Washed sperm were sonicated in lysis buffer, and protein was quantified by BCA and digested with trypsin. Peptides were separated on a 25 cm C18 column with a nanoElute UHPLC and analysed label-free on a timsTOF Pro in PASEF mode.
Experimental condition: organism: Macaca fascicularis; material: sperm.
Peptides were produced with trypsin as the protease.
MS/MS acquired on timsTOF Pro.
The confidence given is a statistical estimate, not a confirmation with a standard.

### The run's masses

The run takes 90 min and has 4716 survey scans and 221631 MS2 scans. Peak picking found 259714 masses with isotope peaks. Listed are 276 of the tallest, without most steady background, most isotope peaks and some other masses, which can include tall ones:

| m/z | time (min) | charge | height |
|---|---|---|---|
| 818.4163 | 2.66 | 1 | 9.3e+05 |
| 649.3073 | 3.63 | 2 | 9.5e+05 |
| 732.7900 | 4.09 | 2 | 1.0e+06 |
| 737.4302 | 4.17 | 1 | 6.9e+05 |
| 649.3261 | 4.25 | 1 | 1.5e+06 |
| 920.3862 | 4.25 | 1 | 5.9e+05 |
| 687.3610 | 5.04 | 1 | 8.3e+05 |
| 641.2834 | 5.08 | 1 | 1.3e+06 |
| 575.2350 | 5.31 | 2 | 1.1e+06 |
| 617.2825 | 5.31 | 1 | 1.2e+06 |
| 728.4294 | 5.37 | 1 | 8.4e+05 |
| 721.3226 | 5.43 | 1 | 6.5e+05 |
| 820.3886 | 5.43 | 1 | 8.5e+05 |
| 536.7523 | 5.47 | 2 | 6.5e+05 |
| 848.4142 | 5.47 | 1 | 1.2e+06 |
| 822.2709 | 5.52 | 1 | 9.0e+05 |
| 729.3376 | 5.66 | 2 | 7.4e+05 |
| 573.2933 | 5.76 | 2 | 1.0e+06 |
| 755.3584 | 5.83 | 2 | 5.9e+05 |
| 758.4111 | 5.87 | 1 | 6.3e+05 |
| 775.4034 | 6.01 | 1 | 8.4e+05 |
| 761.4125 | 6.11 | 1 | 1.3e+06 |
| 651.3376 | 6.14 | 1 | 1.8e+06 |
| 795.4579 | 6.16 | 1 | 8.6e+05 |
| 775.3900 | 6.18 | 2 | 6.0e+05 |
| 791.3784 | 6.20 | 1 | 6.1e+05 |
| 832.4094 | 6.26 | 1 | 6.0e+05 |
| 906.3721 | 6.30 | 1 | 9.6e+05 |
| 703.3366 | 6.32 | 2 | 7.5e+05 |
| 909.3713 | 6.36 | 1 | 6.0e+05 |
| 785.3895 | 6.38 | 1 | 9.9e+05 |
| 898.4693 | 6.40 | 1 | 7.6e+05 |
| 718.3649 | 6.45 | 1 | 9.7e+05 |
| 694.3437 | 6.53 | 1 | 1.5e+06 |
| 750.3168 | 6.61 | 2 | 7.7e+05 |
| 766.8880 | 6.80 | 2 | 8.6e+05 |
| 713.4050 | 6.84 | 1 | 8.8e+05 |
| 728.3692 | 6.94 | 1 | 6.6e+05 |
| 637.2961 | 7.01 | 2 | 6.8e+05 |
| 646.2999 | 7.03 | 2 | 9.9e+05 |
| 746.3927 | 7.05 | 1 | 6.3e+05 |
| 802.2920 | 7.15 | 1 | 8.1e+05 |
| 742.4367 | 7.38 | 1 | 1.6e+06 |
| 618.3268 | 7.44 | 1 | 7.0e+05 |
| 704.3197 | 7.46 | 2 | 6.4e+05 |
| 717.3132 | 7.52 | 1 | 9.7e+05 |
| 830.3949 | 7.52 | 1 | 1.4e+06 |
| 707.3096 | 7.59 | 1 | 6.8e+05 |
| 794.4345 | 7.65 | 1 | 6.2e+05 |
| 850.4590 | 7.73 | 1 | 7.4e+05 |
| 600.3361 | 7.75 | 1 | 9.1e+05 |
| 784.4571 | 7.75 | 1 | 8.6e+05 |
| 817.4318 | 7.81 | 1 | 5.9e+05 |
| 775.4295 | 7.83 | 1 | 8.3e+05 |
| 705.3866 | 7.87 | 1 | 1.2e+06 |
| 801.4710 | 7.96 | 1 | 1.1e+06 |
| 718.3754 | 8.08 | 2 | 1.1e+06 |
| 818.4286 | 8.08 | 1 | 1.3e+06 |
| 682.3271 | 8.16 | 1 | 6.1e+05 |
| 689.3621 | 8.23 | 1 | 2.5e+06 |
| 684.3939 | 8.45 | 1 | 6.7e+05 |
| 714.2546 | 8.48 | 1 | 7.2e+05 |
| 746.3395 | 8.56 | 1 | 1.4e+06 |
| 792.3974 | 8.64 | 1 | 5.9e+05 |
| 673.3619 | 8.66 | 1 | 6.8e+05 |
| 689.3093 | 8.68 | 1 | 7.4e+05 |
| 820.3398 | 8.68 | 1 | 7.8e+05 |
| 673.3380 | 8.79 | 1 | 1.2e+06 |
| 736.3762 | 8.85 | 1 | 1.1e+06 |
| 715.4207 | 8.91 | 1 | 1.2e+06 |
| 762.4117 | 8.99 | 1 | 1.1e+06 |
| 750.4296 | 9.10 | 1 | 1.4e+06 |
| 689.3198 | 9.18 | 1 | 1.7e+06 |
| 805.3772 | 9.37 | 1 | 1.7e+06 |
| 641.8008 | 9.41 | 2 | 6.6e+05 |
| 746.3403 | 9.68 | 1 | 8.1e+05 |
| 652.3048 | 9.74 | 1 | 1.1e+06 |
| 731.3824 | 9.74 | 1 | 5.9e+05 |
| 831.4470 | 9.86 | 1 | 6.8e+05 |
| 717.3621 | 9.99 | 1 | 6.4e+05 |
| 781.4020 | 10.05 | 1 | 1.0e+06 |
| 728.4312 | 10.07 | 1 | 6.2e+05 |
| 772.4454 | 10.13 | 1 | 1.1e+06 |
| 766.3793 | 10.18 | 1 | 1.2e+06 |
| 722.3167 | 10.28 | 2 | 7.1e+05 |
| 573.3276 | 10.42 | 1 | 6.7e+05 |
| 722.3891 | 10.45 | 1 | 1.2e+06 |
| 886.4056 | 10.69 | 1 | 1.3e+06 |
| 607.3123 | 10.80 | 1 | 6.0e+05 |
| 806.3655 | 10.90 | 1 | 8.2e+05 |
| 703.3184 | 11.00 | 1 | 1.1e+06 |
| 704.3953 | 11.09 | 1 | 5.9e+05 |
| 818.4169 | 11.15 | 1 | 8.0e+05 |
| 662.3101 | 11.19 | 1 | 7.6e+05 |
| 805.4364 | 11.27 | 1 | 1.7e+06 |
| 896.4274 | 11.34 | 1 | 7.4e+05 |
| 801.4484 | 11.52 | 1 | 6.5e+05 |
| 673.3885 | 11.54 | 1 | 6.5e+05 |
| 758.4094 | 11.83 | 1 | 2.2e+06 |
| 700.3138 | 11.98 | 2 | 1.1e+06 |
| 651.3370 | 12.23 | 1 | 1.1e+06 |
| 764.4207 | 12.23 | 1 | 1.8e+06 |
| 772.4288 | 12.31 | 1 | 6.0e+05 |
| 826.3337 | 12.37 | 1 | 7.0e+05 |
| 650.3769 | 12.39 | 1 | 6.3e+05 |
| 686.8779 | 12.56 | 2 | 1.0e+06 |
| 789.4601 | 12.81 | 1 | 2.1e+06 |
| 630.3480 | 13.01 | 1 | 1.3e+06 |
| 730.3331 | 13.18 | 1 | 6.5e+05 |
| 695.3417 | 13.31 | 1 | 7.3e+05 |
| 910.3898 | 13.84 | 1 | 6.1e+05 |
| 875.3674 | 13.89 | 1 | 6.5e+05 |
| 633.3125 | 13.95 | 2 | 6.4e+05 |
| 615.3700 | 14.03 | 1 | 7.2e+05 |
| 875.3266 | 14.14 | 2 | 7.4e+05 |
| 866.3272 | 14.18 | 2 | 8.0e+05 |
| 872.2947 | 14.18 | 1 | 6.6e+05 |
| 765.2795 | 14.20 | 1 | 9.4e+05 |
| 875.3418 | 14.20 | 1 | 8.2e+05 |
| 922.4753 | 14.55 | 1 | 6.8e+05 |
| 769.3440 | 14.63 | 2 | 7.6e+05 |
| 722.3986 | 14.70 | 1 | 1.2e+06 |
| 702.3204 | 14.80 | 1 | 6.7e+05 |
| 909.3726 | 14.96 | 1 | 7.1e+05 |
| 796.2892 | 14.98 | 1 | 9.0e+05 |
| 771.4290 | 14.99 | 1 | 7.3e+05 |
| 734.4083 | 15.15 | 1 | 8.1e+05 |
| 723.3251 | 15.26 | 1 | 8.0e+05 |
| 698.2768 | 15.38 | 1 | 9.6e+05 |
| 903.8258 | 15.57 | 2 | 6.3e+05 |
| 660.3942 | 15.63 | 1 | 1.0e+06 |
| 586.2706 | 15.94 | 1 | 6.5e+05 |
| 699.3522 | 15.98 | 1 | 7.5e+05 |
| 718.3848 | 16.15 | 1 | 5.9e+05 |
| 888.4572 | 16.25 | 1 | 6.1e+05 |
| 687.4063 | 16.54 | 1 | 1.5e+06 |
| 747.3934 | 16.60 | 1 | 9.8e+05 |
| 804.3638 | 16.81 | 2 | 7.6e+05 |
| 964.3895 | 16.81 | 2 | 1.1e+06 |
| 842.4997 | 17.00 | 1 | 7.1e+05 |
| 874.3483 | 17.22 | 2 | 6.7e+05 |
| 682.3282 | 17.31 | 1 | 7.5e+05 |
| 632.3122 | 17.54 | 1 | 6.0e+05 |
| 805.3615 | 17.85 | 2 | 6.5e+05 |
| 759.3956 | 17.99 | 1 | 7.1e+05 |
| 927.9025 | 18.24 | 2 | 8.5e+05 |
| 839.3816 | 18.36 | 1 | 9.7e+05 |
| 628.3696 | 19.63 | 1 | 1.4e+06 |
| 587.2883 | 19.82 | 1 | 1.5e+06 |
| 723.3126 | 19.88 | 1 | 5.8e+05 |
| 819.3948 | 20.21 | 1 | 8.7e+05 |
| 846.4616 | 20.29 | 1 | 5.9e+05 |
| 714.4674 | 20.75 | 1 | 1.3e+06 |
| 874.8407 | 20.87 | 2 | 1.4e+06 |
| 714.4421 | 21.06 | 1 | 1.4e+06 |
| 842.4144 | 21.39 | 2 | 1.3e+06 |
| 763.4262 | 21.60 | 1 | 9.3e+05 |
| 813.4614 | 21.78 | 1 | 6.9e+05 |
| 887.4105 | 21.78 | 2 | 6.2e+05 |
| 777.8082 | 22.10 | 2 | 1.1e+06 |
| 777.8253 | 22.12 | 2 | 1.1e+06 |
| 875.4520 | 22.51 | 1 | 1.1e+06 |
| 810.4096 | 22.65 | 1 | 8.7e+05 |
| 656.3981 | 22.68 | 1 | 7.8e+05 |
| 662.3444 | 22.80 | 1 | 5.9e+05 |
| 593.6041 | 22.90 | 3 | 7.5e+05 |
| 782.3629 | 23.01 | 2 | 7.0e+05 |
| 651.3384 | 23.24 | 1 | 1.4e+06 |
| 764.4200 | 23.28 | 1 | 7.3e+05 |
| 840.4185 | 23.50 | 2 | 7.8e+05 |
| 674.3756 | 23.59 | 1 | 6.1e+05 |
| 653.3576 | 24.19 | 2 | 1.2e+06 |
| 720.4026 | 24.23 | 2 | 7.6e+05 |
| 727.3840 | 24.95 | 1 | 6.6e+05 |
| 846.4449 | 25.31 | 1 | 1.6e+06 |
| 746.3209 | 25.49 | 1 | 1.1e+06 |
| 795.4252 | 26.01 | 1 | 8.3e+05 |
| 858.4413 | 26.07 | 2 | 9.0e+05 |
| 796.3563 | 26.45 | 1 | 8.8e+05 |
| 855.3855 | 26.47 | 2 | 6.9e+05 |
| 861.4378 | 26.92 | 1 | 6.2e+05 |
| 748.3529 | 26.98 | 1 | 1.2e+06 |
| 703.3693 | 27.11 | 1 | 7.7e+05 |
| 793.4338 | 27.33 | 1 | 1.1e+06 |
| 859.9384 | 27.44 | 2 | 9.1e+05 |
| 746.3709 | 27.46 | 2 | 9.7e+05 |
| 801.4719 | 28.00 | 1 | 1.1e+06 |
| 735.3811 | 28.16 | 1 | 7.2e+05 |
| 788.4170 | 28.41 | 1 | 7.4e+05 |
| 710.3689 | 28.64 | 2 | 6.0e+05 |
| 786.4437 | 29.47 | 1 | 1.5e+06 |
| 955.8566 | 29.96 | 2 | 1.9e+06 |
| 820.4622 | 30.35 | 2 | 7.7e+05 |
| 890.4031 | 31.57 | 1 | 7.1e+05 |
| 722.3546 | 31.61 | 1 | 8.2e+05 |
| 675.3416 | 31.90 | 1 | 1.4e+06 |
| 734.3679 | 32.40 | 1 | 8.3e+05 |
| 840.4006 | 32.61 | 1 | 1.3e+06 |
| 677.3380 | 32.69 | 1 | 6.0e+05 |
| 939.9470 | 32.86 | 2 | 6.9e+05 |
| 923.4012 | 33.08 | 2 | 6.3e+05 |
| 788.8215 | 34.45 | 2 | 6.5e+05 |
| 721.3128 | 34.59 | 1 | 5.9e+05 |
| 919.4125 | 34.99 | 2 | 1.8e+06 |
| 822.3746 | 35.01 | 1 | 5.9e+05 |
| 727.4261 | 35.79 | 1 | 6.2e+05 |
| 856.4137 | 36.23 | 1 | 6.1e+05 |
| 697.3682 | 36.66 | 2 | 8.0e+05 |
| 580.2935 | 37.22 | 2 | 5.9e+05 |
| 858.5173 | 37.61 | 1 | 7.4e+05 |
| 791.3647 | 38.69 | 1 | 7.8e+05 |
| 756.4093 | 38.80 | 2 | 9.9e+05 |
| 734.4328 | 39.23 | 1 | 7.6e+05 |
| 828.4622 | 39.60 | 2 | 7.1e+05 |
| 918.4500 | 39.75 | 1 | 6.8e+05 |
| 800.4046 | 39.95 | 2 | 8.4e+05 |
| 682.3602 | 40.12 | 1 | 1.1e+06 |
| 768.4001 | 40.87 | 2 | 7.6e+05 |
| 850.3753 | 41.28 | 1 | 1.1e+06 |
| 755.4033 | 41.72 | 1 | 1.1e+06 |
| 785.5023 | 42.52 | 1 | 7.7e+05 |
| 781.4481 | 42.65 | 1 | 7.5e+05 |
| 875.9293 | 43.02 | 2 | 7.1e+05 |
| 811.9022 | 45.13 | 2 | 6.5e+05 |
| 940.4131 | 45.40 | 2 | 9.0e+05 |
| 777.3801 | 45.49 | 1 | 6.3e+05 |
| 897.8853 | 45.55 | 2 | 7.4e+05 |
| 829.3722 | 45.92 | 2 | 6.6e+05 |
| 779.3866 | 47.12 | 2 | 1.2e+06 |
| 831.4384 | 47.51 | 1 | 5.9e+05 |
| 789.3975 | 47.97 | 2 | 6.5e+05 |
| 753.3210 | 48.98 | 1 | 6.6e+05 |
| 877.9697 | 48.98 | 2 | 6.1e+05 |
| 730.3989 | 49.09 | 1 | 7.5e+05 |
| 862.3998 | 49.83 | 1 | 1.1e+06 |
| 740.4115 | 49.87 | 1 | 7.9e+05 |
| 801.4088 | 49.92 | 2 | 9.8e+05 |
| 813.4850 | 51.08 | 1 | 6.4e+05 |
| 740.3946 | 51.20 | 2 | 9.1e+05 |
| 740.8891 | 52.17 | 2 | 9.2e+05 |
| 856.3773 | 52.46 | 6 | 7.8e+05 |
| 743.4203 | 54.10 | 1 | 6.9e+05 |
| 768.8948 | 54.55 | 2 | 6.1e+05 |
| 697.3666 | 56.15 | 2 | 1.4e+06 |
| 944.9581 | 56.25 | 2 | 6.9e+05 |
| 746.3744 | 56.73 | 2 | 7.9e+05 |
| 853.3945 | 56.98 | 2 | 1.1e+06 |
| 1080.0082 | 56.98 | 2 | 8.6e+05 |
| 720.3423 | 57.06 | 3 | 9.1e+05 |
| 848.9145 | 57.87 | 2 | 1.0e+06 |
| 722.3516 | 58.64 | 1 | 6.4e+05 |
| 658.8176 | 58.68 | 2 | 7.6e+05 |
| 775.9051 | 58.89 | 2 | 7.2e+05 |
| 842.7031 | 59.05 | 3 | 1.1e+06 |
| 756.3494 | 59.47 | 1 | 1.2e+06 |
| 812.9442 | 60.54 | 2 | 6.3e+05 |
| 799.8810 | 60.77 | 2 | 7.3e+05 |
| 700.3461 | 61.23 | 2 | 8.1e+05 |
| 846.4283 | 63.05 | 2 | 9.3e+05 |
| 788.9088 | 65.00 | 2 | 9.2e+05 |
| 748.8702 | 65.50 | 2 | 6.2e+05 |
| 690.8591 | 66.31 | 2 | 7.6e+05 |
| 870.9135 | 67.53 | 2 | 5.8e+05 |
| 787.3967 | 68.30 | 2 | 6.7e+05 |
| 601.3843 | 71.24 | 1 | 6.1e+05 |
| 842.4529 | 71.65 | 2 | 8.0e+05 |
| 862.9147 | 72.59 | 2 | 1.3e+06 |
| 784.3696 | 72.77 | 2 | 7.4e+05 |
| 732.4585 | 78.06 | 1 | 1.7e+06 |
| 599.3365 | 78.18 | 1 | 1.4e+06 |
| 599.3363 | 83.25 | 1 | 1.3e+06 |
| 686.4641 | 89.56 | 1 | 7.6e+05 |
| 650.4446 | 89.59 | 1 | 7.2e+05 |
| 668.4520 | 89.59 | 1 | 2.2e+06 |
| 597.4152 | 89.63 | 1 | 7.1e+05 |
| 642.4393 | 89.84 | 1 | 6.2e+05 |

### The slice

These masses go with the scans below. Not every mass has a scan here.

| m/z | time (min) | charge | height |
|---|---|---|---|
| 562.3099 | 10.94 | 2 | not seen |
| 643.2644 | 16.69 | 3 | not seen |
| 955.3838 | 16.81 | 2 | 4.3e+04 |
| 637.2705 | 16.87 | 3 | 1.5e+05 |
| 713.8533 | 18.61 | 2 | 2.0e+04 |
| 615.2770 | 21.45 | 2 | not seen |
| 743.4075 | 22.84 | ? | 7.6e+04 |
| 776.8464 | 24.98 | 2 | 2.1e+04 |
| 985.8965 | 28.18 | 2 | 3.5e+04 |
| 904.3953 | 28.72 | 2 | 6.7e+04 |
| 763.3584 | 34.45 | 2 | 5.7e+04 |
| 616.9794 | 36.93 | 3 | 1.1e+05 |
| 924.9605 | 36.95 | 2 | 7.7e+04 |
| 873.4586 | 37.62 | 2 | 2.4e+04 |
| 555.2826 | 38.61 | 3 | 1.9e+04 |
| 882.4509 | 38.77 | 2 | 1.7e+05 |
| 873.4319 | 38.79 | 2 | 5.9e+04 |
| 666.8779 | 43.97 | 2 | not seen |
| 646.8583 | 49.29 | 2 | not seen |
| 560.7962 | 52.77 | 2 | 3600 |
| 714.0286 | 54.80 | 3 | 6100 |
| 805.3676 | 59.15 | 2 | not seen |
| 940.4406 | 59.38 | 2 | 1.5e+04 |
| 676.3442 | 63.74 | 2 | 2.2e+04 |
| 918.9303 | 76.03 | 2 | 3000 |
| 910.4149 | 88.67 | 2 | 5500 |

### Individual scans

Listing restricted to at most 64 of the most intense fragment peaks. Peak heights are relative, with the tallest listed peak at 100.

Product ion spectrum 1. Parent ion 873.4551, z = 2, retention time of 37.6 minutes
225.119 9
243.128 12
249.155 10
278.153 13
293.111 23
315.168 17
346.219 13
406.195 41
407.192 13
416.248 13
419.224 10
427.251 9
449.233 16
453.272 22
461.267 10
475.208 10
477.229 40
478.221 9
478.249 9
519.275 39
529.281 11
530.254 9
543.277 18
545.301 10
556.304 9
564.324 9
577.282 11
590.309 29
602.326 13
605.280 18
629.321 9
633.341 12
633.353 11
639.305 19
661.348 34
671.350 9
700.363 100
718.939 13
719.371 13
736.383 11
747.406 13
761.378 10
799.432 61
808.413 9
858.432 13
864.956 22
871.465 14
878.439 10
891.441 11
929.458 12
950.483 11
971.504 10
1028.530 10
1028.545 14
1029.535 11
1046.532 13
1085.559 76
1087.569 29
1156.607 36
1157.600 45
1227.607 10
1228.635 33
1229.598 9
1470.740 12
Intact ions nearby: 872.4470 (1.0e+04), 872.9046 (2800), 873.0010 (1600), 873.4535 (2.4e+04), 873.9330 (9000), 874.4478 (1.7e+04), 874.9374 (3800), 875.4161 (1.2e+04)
Peak assignments: 249.155 = a2 | 293.111 = YE internal | 406.195 = b3 | 477.229 = YELA internal | 519.275 = b4 | 543.277 = y12++ | 590.309 = b5 | 633.353 = a6 | 661.348 = b6 | 700.363 = y7 | 799.432 = y8 | 858.432 = b9-H2O | 929.458 = b10-H2O | 971.504 = y10 | 1028.545 = y11 | 1046.532 = b11 | 1085.559 = y12 | 1156.607 = y13 | 1470.740 = b16
Best candidate: IYELAAGGTAVGT(-18.01)GLNTR
Estimated probability: 45%
Competing matches: IYELAAGGTAVGTGLNT(-18.01)R, 40%
These differ only in where the modification sits.

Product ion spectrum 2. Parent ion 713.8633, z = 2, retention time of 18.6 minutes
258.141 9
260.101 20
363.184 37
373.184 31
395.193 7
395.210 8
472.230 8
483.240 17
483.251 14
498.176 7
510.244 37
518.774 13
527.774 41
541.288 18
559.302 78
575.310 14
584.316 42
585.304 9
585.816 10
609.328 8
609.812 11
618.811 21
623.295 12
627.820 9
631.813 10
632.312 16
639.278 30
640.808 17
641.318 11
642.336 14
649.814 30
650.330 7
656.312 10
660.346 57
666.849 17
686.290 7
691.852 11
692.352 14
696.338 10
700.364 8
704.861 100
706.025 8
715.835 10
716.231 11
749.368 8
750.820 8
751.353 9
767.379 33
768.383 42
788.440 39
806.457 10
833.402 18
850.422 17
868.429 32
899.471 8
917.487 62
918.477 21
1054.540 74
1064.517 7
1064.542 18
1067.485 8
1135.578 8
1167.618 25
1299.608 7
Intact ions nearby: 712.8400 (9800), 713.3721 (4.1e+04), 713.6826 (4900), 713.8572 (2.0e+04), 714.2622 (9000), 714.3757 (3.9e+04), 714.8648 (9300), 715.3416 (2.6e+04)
Peak assignments: 258.141 = y2-H2O | 260.101 = b2 | 363.184 = y3 | 373.184 = b3 | 483.251 = b8++ | 510.244 = b4 | 518.774 = y9-H2O++ | 527.774 = y9++ | 541.288 = y5-H2O | 559.302 = y5 | 575.310 = y10-H2O++ | 584.316 = y10++ | 631.813 = b11-H2O++ | 639.278 = b5 | 640.808 = b11++ | 642.336 = y6-H2O | 660.346 = y6 | 704.861 = precursor-H2O++ | 749.368 = b6-H2O | 767.379 = b6 | 788.440 = y7 | 850.422 = b7-H2O | 868.429 = b7 | 899.471 = y8-H2O | 917.487 = y8 | 1054.540 = y9 | 1064.542 = b9 | 1167.618 = y10
Best candidate: C(+57.02)VLHEKTPVSEK
Estimated probability: 99%

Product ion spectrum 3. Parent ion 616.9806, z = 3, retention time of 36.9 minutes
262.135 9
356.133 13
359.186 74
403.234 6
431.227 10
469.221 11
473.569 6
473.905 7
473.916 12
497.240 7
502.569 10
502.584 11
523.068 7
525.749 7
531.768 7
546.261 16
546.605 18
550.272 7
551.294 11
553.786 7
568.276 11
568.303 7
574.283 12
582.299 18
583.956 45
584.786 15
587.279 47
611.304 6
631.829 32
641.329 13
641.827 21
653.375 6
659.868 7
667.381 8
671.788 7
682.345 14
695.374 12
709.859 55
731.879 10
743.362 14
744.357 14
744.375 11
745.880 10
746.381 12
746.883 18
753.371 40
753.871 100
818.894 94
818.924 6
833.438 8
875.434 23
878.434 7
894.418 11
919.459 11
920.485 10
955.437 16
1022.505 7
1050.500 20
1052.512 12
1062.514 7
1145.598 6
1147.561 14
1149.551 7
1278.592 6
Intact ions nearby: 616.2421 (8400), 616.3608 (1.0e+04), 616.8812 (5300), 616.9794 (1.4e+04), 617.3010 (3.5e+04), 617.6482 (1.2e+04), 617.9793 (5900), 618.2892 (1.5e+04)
Peak assignments: 262.135 = y2 | 356.133 = MSH internal | 359.186 = y3 | 403.234 = a4 | 431.227 = b4 | 469.221 = y9-H2O++ | 502.584 = y14+++ | 546.261 = y15+++ | 550.272 = b5-H2O | 553.786 = b10++ | 568.276 = b5 | 582.299 = b11++ | 583.956 = y16+++ | 584.786 = y11++ | 587.279 = y5 | 611.304 = precursor-NH3+++ | 631.829 = b12++ | 641.329 = y12++ | 709.859 = y13++ | 743.362 = y7 | 744.375 = y14-H2O++ | 745.880 = b14++ | 746.381 = b14++ iso1 | 746.883 = b14++ iso2 | 753.371 = y14++ | 818.894 = y15++ | 875.434 = y16++ | 955.437 = y9
Best candidate: VLMSHLGRPDGVPMPDK
Estimated probability: 99%

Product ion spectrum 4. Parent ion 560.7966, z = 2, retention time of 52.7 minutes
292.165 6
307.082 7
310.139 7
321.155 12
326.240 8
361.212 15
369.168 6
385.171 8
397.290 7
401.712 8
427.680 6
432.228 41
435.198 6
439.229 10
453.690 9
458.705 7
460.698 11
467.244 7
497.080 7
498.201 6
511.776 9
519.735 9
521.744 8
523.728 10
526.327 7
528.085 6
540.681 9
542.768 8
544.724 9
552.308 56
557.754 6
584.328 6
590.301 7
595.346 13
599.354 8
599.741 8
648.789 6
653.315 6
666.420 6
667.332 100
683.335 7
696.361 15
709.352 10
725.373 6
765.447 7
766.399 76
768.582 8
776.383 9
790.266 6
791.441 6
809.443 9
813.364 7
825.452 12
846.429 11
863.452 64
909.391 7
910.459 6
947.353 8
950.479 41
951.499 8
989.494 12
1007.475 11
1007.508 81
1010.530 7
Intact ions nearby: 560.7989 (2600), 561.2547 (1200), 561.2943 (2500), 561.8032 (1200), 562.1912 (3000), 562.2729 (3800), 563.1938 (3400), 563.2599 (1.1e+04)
Peak assignments: 321.155 = y2-NH3 | 432.228 = y7++ | 439.229 = y3 | 552.308 = y4 | 667.332 = y5 | 766.399 = y6 | 846.429 = y7-NH3 | 863.452 = y7 | 950.479 = y8 | 989.494 = y9-H2O | 1007.508 = y9
Best candidate: IGSPVDLTYR
Estimated probability: 99%

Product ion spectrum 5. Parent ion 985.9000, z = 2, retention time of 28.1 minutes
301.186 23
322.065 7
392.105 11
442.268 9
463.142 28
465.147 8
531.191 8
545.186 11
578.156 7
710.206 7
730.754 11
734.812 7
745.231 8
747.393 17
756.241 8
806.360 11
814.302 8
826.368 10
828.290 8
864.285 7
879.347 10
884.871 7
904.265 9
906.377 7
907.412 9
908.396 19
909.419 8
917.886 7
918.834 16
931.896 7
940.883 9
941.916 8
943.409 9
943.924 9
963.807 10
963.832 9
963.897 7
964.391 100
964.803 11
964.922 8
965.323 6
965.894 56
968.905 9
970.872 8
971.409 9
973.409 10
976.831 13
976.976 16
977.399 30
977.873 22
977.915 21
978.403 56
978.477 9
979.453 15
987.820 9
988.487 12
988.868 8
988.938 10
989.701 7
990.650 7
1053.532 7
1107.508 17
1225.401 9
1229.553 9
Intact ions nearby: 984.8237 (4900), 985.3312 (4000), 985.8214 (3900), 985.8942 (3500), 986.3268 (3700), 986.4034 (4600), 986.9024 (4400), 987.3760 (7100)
Peak assignments: 301.186 = y3 | 392.105 = b3 | 463.142 = b4 | 747.393 = y7 | 864.285 = b7 | 977.399 = precursor-NH3++ | 978.477 = y9 | 1107.508 = y10
Best candidate: C(+57.02)C(+57.02)AADDK(+43.01)EAC(+57.02)FAVEGPK
Estimated probability: 40%

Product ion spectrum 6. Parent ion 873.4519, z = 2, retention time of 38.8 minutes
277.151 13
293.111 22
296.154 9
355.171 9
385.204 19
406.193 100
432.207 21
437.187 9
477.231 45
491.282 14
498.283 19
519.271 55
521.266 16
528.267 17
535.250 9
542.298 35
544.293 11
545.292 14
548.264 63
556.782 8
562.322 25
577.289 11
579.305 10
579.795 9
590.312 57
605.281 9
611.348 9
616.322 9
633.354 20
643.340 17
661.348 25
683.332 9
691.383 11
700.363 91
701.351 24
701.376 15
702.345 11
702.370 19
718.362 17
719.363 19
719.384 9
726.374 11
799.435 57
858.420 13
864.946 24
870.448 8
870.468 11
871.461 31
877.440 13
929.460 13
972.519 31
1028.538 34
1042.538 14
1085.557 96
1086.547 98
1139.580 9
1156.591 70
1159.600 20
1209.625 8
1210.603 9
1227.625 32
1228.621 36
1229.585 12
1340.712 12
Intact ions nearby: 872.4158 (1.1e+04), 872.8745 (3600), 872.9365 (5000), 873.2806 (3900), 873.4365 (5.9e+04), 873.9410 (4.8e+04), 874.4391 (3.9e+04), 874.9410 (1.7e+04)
Peak assignments: 277.151 = b2 | 293.111 = YE internal | 355.171 = y3-NH3 | 385.204 = ELAA internal | 406.193 = b3 | 477.231 = YELA internal | 491.282 = a4 | 519.271 = b4 | 542.298 = y5 | 590.312 = b5 | 633.354 = a6 | 643.340 = y6 | 661.348 = b6 | 683.332 = y7-NH3 | 700.363 = y7 | 718.362 = b7 | 726.374 = y16-H2O++ | 799.435 = y8 | 858.420 = b9-H2O | 864.946 = precursor-NH3++ | 870.468 = y9 | 929.460 = b10-H2O | 1028.538 = y11 | 1085.557 = y12 | 1156.591 = y13 | 1209.625 = y14-H2O | 1210.603 = y14-NH3 | 1227.625 = y14 | 1228.621 = y14 iso1 | 1340.712 = y15
Best candidate: IYELAAGGTAVGTGLNT(-18.01)R
Estimated probability: 85%

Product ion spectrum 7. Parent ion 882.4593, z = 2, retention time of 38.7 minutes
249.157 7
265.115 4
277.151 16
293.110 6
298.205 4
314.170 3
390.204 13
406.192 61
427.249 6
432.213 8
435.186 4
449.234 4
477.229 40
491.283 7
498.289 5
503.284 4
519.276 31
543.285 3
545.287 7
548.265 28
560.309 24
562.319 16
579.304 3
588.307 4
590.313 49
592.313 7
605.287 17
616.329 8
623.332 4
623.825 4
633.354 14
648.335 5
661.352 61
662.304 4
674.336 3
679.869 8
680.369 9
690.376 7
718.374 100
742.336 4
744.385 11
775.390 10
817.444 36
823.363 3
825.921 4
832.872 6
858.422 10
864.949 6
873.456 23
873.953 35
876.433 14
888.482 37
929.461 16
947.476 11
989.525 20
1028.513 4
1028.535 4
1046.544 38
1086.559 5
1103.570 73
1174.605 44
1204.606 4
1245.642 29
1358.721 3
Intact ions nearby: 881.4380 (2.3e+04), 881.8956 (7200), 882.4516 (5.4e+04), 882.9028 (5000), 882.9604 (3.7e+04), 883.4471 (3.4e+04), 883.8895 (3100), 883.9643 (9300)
Compared with scan 6, the neutral mass is about 18.01 Da heavier. Shared peaks include that scan's b2, b3, b4, b5, b6 and b7. Shifted by that mass: that scan's y5 to 560.309, y8 to 817.444, y9 to 888.482, y13 to 1174.605, y14 to 1245.642.
Peak assignments: 249.157 = a2 | 265.115 = YE-CO internal | 277.151 = b2 | 293.110 = YE internal | 314.170 = ELA internal | 390.204 = y3 | 406.192 = b3 | 477.229 = YELA internal | 491.283 = a4 | 503.284 = y4 | 519.276 = b4 | 543.285 = y5-NH3 | 560.309 = y5 | 562.319 = a5 | 590.313 = b5 | 623.332 = y14++ | 633.354 = a6 | 661.352 = b6 | 679.869 = y15++ | 680.369 = y15++ iso1 | 690.376 = a7 | 718.374 = b7 | 744.385 = y16++ | 775.390 = b8 | 817.444 = y8 | 825.921 = y17++ | 858.422 = b9-H2O | 873.456 = precursor-H2O++ | 873.953 = precursor-NH3++ | 876.433 = b9 | 888.482 = y9 | 929.461 = b10-H2O | 947.476 = b10 | 989.525 = y10 | 1028.535 = b11-H2O | 1046.544 = b11 | 1103.570 = b12 | 1174.605 = y13 | 1204.606 = b13 | 1245.642 = y14 | 1358.721 = y15
Best candidate: IYELAAGGTAVGTGLNTR
Estimated probability: 99%

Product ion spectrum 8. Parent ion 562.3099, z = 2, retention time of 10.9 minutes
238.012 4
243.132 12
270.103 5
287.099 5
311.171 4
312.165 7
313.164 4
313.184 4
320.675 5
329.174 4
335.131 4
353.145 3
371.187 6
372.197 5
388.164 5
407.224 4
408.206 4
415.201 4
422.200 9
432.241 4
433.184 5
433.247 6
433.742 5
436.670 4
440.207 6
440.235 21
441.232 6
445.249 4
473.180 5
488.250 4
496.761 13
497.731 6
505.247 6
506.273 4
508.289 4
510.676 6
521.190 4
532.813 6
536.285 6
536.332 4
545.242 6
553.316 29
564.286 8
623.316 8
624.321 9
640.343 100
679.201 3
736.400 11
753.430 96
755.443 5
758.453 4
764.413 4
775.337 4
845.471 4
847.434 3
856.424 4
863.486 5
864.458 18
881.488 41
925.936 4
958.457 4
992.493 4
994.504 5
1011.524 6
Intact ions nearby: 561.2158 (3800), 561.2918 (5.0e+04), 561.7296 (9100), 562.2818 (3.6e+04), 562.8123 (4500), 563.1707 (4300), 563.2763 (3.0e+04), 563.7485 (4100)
Peak assignments: 243.132 = b2 | 312.165 = y5-NH3++ | 320.675 = y5++ | 371.187 = b3 | 432.241 = y7-H2O++ | 440.235 = y3 | 496.761 = y8-H2O++ | 536.285 = y4-NH3 | 553.316 = y4 | 623.316 = y5-NH3 | 640.343 = y5 | 736.400 = y6-NH3 | 753.430 = y6 | 863.486 = y7-H2O | 864.458 = y7-NH3 | 881.488 = y7
Best candidate: LEQLSLQHR
Estimated probability: 90%

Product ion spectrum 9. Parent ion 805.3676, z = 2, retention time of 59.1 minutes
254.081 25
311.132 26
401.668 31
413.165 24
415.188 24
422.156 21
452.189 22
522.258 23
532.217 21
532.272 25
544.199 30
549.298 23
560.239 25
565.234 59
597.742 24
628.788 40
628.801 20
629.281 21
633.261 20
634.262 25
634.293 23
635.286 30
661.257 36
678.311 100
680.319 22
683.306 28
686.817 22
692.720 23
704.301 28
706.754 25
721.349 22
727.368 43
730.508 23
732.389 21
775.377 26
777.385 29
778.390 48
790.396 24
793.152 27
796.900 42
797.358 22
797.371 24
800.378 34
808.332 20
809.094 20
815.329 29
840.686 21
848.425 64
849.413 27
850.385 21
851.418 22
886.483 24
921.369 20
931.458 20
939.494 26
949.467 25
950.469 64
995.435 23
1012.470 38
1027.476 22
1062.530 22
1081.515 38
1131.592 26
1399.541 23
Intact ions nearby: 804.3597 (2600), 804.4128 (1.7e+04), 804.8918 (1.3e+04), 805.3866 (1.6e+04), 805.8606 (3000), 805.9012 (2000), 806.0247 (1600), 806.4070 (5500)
Peak assignments: 565.234 = y4 | 633.261 = a5 | 661.257 = b5 | 678.311 = y5 | 777.385 = y6 | 815.329 = b7-H2O | 848.425 = y7 | 931.458 = y8-H2O | 949.467 = y8 | 1027.476 = b9-H2O
Best candidate: VEDWMTAVLNEM(+15.99)R
Estimated probability: 90%

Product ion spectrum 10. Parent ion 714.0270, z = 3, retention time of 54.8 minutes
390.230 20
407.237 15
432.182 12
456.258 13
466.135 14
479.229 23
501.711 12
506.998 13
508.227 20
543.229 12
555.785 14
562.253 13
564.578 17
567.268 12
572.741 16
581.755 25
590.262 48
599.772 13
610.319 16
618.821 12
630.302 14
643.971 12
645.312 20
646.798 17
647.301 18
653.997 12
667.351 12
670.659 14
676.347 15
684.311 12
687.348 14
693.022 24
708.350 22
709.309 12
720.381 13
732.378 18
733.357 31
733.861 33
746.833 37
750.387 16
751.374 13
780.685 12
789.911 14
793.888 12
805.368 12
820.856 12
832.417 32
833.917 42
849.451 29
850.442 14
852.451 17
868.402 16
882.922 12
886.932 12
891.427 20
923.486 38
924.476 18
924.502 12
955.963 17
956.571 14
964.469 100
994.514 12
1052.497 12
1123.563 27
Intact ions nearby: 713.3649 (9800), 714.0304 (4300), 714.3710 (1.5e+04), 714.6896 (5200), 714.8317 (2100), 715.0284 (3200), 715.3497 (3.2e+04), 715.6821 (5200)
Peak assignments: 390.230 = y4 | 610.319 = y12-NH3++ | 618.821 = y12++ | 667.351 = y13-NH3++ | 708.350 = precursor-NH3+++ | 733.357 = y14++ | 733.861 = y14++ iso1 | 789.911 = y15++ | 852.451 = y8 | 923.486 = y9 | 955.963 = y18-NH3++ | 964.469 = y18++ | 994.514 = y10 | 1123.563 = y11
Best candidate: IVFDSIDNLEAAPHDIGSVK
Estimated probability: 90%

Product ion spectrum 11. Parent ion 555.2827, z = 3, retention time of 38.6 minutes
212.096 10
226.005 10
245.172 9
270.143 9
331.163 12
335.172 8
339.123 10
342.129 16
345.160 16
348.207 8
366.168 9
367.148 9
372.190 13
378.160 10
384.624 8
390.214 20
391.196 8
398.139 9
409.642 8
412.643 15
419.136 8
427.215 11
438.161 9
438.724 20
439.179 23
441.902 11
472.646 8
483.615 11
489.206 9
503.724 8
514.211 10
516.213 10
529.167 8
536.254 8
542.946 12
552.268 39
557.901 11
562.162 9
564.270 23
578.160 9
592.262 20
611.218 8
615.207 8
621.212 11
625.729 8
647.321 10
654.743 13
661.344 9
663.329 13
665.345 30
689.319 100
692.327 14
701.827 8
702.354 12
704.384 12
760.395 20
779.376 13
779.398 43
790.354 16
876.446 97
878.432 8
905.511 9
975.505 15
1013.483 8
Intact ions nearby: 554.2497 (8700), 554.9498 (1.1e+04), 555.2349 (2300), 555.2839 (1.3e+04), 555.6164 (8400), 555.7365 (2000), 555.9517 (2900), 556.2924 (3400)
Peak assignments: 342.129 = PED internal | 345.160 = b6++ | 372.190 = y3-NH3 | 378.160 = YVD internal | 391.196 = NIY internal | 438.724 = y7++ | 439.179 = b4 | 552.268 = b5 | 665.345 = y5 | 689.319 = b6 | 779.398 = y6 | 876.446 = y7 | 975.505 = y8
Best candidate: PPEDIHVPNIYVDR
Estimated probability: 85%

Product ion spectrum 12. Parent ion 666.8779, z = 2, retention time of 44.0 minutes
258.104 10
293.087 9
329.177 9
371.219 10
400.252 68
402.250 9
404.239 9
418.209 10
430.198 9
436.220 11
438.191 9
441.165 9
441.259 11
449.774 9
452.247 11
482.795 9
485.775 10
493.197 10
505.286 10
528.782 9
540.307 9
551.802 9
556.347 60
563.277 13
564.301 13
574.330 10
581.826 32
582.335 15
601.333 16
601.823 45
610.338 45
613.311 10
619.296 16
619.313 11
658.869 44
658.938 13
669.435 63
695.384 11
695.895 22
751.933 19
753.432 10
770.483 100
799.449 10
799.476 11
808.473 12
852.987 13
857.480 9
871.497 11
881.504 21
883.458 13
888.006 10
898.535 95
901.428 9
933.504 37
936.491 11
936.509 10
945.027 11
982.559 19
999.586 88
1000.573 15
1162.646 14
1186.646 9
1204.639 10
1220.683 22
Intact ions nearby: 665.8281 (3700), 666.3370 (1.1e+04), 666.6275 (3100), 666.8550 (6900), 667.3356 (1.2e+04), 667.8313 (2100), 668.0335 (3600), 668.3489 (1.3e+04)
Peak assignments: 400.252 = y4 | 441.259 = y8-NH3++ | 449.774 = y8++ | 556.347 = y5 | 563.277 = b5 | 581.826 = y10++ | 601.333 = y11-H2O++ | 601.823 = y11-NH3++ | 610.338 = y11++ | 669.435 = y6 | 770.483 = y7 | 881.504 = y8-NH3 | 898.535 = y8 | 933.504 = b8 | 982.559 = y9-NH3 | 999.586 = y9 | 1162.646 = y10 | 1186.646 = b11
Best candidate: LGYTQTLRPGVK
Estimated probability: 99%

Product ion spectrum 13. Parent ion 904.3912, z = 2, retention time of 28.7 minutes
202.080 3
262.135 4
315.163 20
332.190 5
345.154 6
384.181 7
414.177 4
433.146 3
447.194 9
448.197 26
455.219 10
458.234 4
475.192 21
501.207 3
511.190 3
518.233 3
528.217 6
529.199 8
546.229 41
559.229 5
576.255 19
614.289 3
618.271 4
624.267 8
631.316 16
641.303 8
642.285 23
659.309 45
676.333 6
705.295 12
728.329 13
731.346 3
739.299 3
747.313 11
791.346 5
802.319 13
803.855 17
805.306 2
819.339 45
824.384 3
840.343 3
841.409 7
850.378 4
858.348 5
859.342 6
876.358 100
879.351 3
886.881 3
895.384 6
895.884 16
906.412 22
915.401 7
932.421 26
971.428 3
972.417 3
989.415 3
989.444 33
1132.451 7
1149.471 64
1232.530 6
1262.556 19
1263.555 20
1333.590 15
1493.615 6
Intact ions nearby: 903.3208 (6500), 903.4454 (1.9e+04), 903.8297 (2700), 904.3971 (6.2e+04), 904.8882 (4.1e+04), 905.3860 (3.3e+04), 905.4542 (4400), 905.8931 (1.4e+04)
Peak assignments: 202.080 = b2 | 262.135 = y2 | 315.163 = b3 | 345.154 = LC(+57.02)A internal | 447.194 = a4 | 448.197 = y4 | 458.234 = LC(+57.02)AL internal | 475.192 = b4 | 518.233 = a5 | 528.217 = b5-H2O | 529.199 = b5-NH3 | 546.229 = b5 | 559.229 = y5-NH3 | 576.255 = y5 | 631.316 = a6 | 641.303 = b6-H2O | 642.285 = b6-NH3 | 659.309 = b6 | 705.295 = y6 | 747.313 = y13++ | 791.346 = a7 | 802.319 = b7-NH3 | 803.855 = y14++ | 819.339 = b7 | 858.348 = y8-H2O | 876.358 = y8 | 895.384 = precursor-H2O++ | 895.884 = precursor-NH3++ | 915.401 = b8-NH3 | 932.421 = b8 | 971.428 = b9-H2O | 972.417 = b9-NH3 | 989.444 = b9 | 1132.451 = y10-NH3 | 1149.471 = y10 | 1232.530 = b11 | 1262.556 = y11 | 1263.555 = y11 iso1 | 1333.590 = y12 | 1493.615 = y13
Best candidate: SNLC(+57.02)ALC(+57.02)IGNEQGEDK
Estimated probability: 99%

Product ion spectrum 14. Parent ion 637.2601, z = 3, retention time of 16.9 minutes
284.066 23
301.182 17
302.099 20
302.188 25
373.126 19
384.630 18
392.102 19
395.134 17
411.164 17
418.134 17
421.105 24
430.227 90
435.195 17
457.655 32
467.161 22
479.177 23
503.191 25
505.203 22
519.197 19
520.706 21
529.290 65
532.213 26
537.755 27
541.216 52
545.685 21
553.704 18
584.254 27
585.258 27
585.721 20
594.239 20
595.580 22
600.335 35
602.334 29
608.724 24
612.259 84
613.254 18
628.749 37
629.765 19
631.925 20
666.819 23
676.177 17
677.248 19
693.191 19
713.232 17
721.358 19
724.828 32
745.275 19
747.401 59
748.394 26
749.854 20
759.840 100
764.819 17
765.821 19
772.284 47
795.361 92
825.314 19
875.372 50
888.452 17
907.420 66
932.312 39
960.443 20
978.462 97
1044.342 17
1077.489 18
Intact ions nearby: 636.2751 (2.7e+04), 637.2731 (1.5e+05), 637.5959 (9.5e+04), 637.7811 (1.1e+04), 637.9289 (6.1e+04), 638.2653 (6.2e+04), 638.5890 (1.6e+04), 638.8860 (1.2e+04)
Peak assignments: 301.182 = y3 | 392.102 = b3 | 418.134 = C(+57.02)AAD internal | 430.227 = y4 | 457.655 = b8-H2O++ | 529.290 = y5 | 600.335 = y6 | 666.819 = y12++ | 693.191 = b6 | 747.401 = y7 | 759.840 = y14++ | 795.361 = y15++ | 825.314 = b15-NH3++ | 875.372 = y16++ | 907.420 = y8 | 932.312 = b8 | 960.443 = y9-H2O | 978.462 = y9
Best candidate: C(+57.02)C(+57.02)AADDKE(-18.01)AC(+57.02)FAVEGPK
Estimated probability: 70%
Competing matches: C(+57.02)C(+57.02)AADD(-18.01)KEAC(+57.02)FAVEGPK, 15%; C(+57.02)C(+57.02)AAD(-18.01)DKEAC(+57.02)FAVEGPK, 5%
These differ only in where the modification sits.

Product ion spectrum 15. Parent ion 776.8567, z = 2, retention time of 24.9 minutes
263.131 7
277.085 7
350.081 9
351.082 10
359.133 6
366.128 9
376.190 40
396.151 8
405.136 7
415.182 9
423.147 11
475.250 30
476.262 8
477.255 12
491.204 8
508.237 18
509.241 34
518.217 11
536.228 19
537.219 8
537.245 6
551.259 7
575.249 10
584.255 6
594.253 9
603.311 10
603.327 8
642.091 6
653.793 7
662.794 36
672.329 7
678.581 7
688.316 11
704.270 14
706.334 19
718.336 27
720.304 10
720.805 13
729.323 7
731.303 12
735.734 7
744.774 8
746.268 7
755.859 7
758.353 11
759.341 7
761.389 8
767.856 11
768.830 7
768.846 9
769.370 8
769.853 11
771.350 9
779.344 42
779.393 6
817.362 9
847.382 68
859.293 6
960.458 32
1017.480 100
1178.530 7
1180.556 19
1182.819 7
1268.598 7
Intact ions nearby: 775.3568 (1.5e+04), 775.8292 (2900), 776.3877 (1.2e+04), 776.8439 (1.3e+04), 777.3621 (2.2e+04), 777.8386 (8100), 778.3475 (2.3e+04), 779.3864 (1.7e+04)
Peak assignments: none
Best candidate: unidentified

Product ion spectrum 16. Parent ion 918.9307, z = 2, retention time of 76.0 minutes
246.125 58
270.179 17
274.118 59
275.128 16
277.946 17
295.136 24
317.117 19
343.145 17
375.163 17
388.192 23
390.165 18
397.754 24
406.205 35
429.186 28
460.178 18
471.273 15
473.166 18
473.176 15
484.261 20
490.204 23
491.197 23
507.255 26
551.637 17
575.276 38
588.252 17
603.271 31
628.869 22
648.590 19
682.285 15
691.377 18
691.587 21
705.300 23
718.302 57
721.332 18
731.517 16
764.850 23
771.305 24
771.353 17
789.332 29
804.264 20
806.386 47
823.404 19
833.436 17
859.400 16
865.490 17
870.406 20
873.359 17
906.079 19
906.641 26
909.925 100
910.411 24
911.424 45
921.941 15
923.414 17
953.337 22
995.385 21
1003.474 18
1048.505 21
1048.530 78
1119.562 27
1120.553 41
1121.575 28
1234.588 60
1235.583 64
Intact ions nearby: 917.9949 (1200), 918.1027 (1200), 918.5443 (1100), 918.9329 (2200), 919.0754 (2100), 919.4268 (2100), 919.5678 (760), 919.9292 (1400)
Peak assignments: 246.125 = a2 | 274.118 = b2 | 375.163 = b3 | 406.205 = y3 | 490.204 = b4 | 507.255 = y4 | 575.276 = a5 | 603.271 = b5 | 691.377 = y6 | 718.302 = b6 | 789.332 = b7 | 806.386 = y7 | 909.925 = precursor-H2O++ | 910.411 = precursor-NH3++ | 1048.530 = y9 | 1119.562 = y10 | 1234.588 = y11 | 1235.583 = y11 iso1
Best candidate: C(+57.02)LTDLDAEIDALTQMK
Estimated probability: 99%

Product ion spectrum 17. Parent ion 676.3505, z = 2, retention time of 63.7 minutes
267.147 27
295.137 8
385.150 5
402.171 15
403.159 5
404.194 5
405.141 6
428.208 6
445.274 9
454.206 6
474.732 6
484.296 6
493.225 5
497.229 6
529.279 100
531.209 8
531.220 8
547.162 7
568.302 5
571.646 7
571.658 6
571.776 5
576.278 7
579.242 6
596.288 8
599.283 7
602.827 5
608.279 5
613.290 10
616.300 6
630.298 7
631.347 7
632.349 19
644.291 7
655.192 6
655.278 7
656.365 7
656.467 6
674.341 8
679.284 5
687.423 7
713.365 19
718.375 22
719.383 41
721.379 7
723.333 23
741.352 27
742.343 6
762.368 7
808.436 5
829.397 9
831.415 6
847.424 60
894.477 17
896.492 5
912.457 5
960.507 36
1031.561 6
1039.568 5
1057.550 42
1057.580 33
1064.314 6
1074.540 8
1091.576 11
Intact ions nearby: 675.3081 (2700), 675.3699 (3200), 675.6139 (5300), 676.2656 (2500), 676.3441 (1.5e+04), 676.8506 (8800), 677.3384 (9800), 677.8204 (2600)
Peak assignments: 267.147 = a2 | 295.137 = b2 | 385.150 = ESW-H2O internal | 402.171 = SWQ internal | 403.159 = ESW internal | 445.274 = y4 | 529.279 = y9++ | 602.827 = y10++ | 613.290 = PLESW internal | 616.300 = b5-H2O | 631.347 = y5 | 718.375 = y6 | 741.352 = PLESWQ internal | 829.397 = y7-H2O | 847.424 = y7 | 960.507 = y8 | 1039.568 = y9-H2O | 1057.580 = y9
Best candidate: FFPLESWQIGK
Estimated probability: 98%

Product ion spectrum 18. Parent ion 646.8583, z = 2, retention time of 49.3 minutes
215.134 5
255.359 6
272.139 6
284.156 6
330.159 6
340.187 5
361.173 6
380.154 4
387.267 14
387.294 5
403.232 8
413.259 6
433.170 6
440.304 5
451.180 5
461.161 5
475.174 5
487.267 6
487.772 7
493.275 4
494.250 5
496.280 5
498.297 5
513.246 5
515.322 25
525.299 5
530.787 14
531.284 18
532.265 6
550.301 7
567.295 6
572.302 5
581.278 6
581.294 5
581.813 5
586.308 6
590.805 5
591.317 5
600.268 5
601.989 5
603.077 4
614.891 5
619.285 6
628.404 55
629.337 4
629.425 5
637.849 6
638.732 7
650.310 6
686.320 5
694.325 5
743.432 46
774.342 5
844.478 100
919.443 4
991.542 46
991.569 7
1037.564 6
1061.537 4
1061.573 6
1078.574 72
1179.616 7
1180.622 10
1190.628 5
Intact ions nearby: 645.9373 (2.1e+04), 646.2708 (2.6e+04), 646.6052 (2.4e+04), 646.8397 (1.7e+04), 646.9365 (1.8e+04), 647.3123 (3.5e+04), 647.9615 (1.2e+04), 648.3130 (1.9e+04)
Peak assignments: 215.134 = b2 | 284.156 = b3-H2O | 330.159 = TDL internal | 387.267 = y3 | 487.267 = y8-H2O++ | 487.772 = y8-H2O++ iso1 | 496.280 = y8++ | 498.297 = y4-NH3 | 515.322 = y4 | 530.787 = y9-H2O++ | 531.284 = y9-NH3++ | 532.265 = b5-H2O | 628.404 = y5 | 637.849 = precursor-H2O++ | 743.432 = y6 | 844.478 = y7 | 991.542 = y8 | 1061.537 = y9-NH3 | 1078.574 = y9 | 1179.616 = y10 | 1180.622 = y10 iso1
Best candidate: LTSFTDLQVIR
Estimated probability: 99%

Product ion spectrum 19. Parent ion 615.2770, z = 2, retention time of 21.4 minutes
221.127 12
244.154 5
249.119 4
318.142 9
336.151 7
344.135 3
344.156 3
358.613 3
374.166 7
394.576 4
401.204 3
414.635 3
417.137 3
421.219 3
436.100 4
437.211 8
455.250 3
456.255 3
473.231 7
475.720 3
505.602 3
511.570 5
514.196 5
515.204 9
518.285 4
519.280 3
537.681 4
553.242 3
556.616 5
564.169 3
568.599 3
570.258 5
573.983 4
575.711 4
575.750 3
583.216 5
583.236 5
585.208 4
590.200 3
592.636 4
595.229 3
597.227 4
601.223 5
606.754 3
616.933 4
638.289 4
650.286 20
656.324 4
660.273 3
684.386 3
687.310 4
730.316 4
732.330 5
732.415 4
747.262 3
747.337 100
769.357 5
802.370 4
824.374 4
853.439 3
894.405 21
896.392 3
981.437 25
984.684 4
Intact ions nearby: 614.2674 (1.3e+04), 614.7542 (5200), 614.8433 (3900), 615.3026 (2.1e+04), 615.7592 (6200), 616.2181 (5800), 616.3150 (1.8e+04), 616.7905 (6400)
Peak assignments: 221.127 = a2 | 249.119 = b2 | 318.142 = b3-H2O | 336.151 = b3 | 473.231 = y4-NH3 | 650.286 = y5 | 730.316 = y6-NH3 | 747.337 = y6 | 894.405 = y7 | 981.437 = y8
Best candidate: TFSFPC(+57.02)QQSK
Estimated probability: 85%

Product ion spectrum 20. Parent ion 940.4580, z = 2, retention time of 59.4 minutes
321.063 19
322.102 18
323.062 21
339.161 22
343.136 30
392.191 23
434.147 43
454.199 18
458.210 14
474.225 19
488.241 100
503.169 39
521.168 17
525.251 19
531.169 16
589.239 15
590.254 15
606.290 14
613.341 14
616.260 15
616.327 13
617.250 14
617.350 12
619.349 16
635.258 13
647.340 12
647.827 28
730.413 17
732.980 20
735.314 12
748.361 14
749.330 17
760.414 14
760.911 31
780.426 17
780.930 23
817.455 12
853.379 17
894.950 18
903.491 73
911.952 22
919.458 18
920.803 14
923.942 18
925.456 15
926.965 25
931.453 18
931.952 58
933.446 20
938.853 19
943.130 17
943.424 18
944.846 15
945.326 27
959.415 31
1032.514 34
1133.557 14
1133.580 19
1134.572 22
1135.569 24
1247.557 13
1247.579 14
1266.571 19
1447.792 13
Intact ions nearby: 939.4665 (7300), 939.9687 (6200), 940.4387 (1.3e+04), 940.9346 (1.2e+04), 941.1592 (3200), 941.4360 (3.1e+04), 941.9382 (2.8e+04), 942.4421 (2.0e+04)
Peak assignments: 321.063 = b2 | 434.147 = b3 | 488.241 = y4 | 503.169 = b4-H2O | 521.168 = b4 | 616.260 = b5-H2O | 616.327 = y5 | 780.426 = y14++ | 780.930 = y14++ iso1 | 903.491 = y8 | 931.453 = precursor-H2O++ | 931.952 = precursor-NH3++ | 959.415 = b8-H2O | 1032.514 = y9 | 1133.580 = y10
Best candidate: C(+57.02)C(+57.02)ISLLTESSLKPTDR
Estimated probability: 90%

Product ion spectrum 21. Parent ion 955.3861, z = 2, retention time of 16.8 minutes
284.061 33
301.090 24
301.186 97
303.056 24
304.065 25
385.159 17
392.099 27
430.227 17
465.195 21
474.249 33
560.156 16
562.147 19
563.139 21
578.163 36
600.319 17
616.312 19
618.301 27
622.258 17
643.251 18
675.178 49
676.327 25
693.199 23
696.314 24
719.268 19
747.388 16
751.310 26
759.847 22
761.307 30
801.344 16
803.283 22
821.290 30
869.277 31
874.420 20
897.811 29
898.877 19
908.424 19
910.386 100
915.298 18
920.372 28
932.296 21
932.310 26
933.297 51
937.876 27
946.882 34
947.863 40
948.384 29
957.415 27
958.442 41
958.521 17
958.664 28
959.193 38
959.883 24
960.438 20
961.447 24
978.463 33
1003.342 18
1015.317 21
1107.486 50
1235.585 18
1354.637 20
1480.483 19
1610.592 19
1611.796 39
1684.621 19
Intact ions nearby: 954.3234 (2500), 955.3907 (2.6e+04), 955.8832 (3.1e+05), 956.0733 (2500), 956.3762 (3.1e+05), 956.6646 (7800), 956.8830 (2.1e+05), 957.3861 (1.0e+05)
Peak assignments: 301.186 = y3 | 303.056 = b2-H2O | 392.099 = b3 | 430.227 = y4 | 560.156 = b5-H2O | 578.163 = b5 | 600.319 = y6 | 618.301 = y11++ | 675.178 = b6 | 747.388 = y7 | 759.847 = y14++ | 803.283 = b7 | 915.298 = b8-NH3 | 932.310 = b8 | 946.882 = precursor-NH3++ | 960.438 = y9-H2O | 961.447 = y9-NH3 | 978.463 = y9 | 1003.342 = b9 | 1107.486 = y10 | 1235.585 = y11
Best candidate: C(+57.02)C(+57.02)AADD(-18.01)KEAC(+57.02)FAVEGPK
Estimated probability: 80%
Competing matches: C(+57.02)C(+57.02)AAD(-18.01)DKEAC(+57.02)FAVEGPK, 10%
These differ only in where the modification sits.

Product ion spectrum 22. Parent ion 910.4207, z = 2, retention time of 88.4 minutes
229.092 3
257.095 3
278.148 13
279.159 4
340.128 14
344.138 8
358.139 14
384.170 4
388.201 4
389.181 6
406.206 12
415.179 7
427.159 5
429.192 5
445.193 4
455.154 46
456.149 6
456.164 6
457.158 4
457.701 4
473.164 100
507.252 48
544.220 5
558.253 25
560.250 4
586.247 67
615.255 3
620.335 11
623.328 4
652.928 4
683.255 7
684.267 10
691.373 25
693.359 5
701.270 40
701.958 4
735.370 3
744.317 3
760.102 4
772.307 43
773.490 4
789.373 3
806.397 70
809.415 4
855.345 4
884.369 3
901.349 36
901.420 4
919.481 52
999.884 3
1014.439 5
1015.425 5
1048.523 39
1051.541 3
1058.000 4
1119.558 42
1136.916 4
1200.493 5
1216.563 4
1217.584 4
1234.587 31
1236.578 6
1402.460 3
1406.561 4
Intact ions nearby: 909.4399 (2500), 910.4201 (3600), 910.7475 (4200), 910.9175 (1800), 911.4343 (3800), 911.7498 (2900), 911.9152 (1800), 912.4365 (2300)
Against scan 16, the neutral mass is about 17.02 Da lighter. Shared peaks include that scan's y3, y4, y6, y7, y9, y10 and y11. Shifted by that mass: scan 16's b2 to 257.095, b3 to 358.139, b5 to 586.247, b6 to 701.270, b7 to 772.307.
Peak assignments: 257.095 = b2 | 278.148 = y2 | 340.128 = b3-H2O | 344.138 = DLD internal | 358.139 = b3 | 389.181 = y3-NH3 | 406.206 = y3 | 415.179 = DLDA internal | 429.192 = LDAE internal | 455.154 = b4-H2O | 473.164 = b4 | 507.252 = y4 | 558.253 = a5 | 586.247 = b5 | 620.335 = y5 | 683.255 = b6-H2O | 691.373 = y6 | 701.270 = b6 | 744.317 = a7 | 772.307 = b7 | 789.373 = y7-NH3 | 806.397 = y7 | 901.349 = b8 | 919.481 = y8 | 1014.439 = b9 | 1048.523 = y9 | 1119.558 = y10 | 1200.493 = b11 | 1216.563 = y11-H2O | 1234.587 = y11
Best candidate: C(+39.99)LTDLDAEIDALTQMK
Estimated probability: 75%

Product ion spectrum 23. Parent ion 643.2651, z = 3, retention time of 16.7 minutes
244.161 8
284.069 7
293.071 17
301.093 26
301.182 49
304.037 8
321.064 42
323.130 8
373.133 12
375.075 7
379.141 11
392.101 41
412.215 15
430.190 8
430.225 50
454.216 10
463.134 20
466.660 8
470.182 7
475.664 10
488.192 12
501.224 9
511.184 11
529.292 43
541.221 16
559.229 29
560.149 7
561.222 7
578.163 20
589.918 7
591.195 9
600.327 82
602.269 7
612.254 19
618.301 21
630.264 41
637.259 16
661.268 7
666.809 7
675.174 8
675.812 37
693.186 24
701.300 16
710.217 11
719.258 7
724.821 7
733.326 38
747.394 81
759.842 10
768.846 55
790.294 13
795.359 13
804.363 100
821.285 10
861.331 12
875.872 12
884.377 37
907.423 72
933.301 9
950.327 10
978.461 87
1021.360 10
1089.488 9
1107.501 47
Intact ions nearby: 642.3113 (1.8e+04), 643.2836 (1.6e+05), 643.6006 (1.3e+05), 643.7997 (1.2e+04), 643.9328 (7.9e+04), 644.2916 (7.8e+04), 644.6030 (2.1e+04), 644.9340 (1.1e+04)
Peak assignments: 244.161 = y2 | 293.071 = a2 | 301.182 = y3 | 321.064 = b2 | 373.133 = AADD internal | 379.141 = AC(+57.02)F internal | 392.101 = b3 | 412.215 = y4-H2O | 430.190 = ADDK internal | 430.225 = y4 | 454.216 = y8++ | 463.134 = b4 | 466.660 = b8-H2O++ | 475.664 = b8++ | 488.192 = DDKE internal | 511.184 = b9++ | 529.292 = y5 | 560.149 = b5-H2O | 578.163 = b5 | 589.918 = y16+++ | 591.195 = b10++ | 600.327 = y6 | 618.301 = y11++ | 637.259 = precursor-H2O+++ | 666.809 = y12-H2O++ | 675.174 = b6-H2O | 675.812 = y12++ | 693.186 = b6 | 733.326 = y13++ | 747.394 = y7 | 759.842 = y14-H2O++ | 768.846 = y14++ | 795.359 = y15-H2O++ | 804.363 = y15++ | 821.285 = b7 | 875.872 = y16-NH3++ | 884.377 = y16++ | 907.423 = y8 | 933.301 = b8-NH3 | 950.327 = b8 | 978.461 = y9 | 1021.360 = b9 | 1089.488 = y10-H2O | 1107.501 = y10
Best candidate: C(+57.02)C(+57.02)AADDKEAC(+57.02)FAVEGPK
Estimated probability: 99%

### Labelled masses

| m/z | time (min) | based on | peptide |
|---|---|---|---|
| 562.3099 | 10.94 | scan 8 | LEQLSLQHR |
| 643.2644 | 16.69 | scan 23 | C(+57.02)C(+57.02)AADDKEAC(+57.02)FAVEGPK |
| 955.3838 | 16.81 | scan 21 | C(+57.02)C(+57.02)AADD(-18.01)KEAC(+57.02)FAVEGPK (site uncertain) |
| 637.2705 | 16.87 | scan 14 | C(+57.02)C(+57.02)AADDKE(-18.01)AC(+57.02)FAVEGPK (site uncertain) |
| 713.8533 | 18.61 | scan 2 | C(+57.02)VLHEKTPVSEK |
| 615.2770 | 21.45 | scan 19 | TFSFPC(+57.02)QQSK |
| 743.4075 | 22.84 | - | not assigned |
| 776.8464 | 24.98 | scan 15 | not assigned |
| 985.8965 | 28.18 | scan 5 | C(+57.02)C(+57.02)AADDK(+43.01)EAC(+57.02)FAVEGPK (only a guess) |
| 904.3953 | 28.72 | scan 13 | SNLC(+57.02)ALC(+57.02)IGNEQGEDK |
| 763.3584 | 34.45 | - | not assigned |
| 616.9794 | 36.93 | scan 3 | VLMSHLGRPDGVPMPDK |
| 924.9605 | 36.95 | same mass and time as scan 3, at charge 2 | VLMSHLGRPDGVPMPDK |
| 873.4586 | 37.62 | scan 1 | IYELAAGGTAVGT(-18.01)GLNTR (site uncertain) |
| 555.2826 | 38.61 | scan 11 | PPEDIHVPNIYVDR |
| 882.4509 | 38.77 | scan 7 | IYELAAGGTAVGTGLNTR |
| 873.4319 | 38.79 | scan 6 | IYELAAGGTAVGTGLNT(-18.01)R |
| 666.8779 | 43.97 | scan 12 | LGYTQTLRPGVK |
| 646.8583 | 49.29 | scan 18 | LTSFTDLQVIR |
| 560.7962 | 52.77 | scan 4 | IGSPVDLTYR |
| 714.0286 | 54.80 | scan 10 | IVFDSIDNLEAAPHDIGSVK |
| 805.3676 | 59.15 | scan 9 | VEDWMTAVLNEM(+15.99)R |
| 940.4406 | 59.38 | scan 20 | C(+57.02)C(+57.02)ISLLTESSLKPTDR |
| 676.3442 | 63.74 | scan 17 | FFPLESWQIGK |
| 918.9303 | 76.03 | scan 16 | C(+57.02)LTDLDAEIDALTQMK |
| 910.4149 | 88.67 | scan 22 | C(+39.99)LTDLDAEIDALTQMK (uncertain) |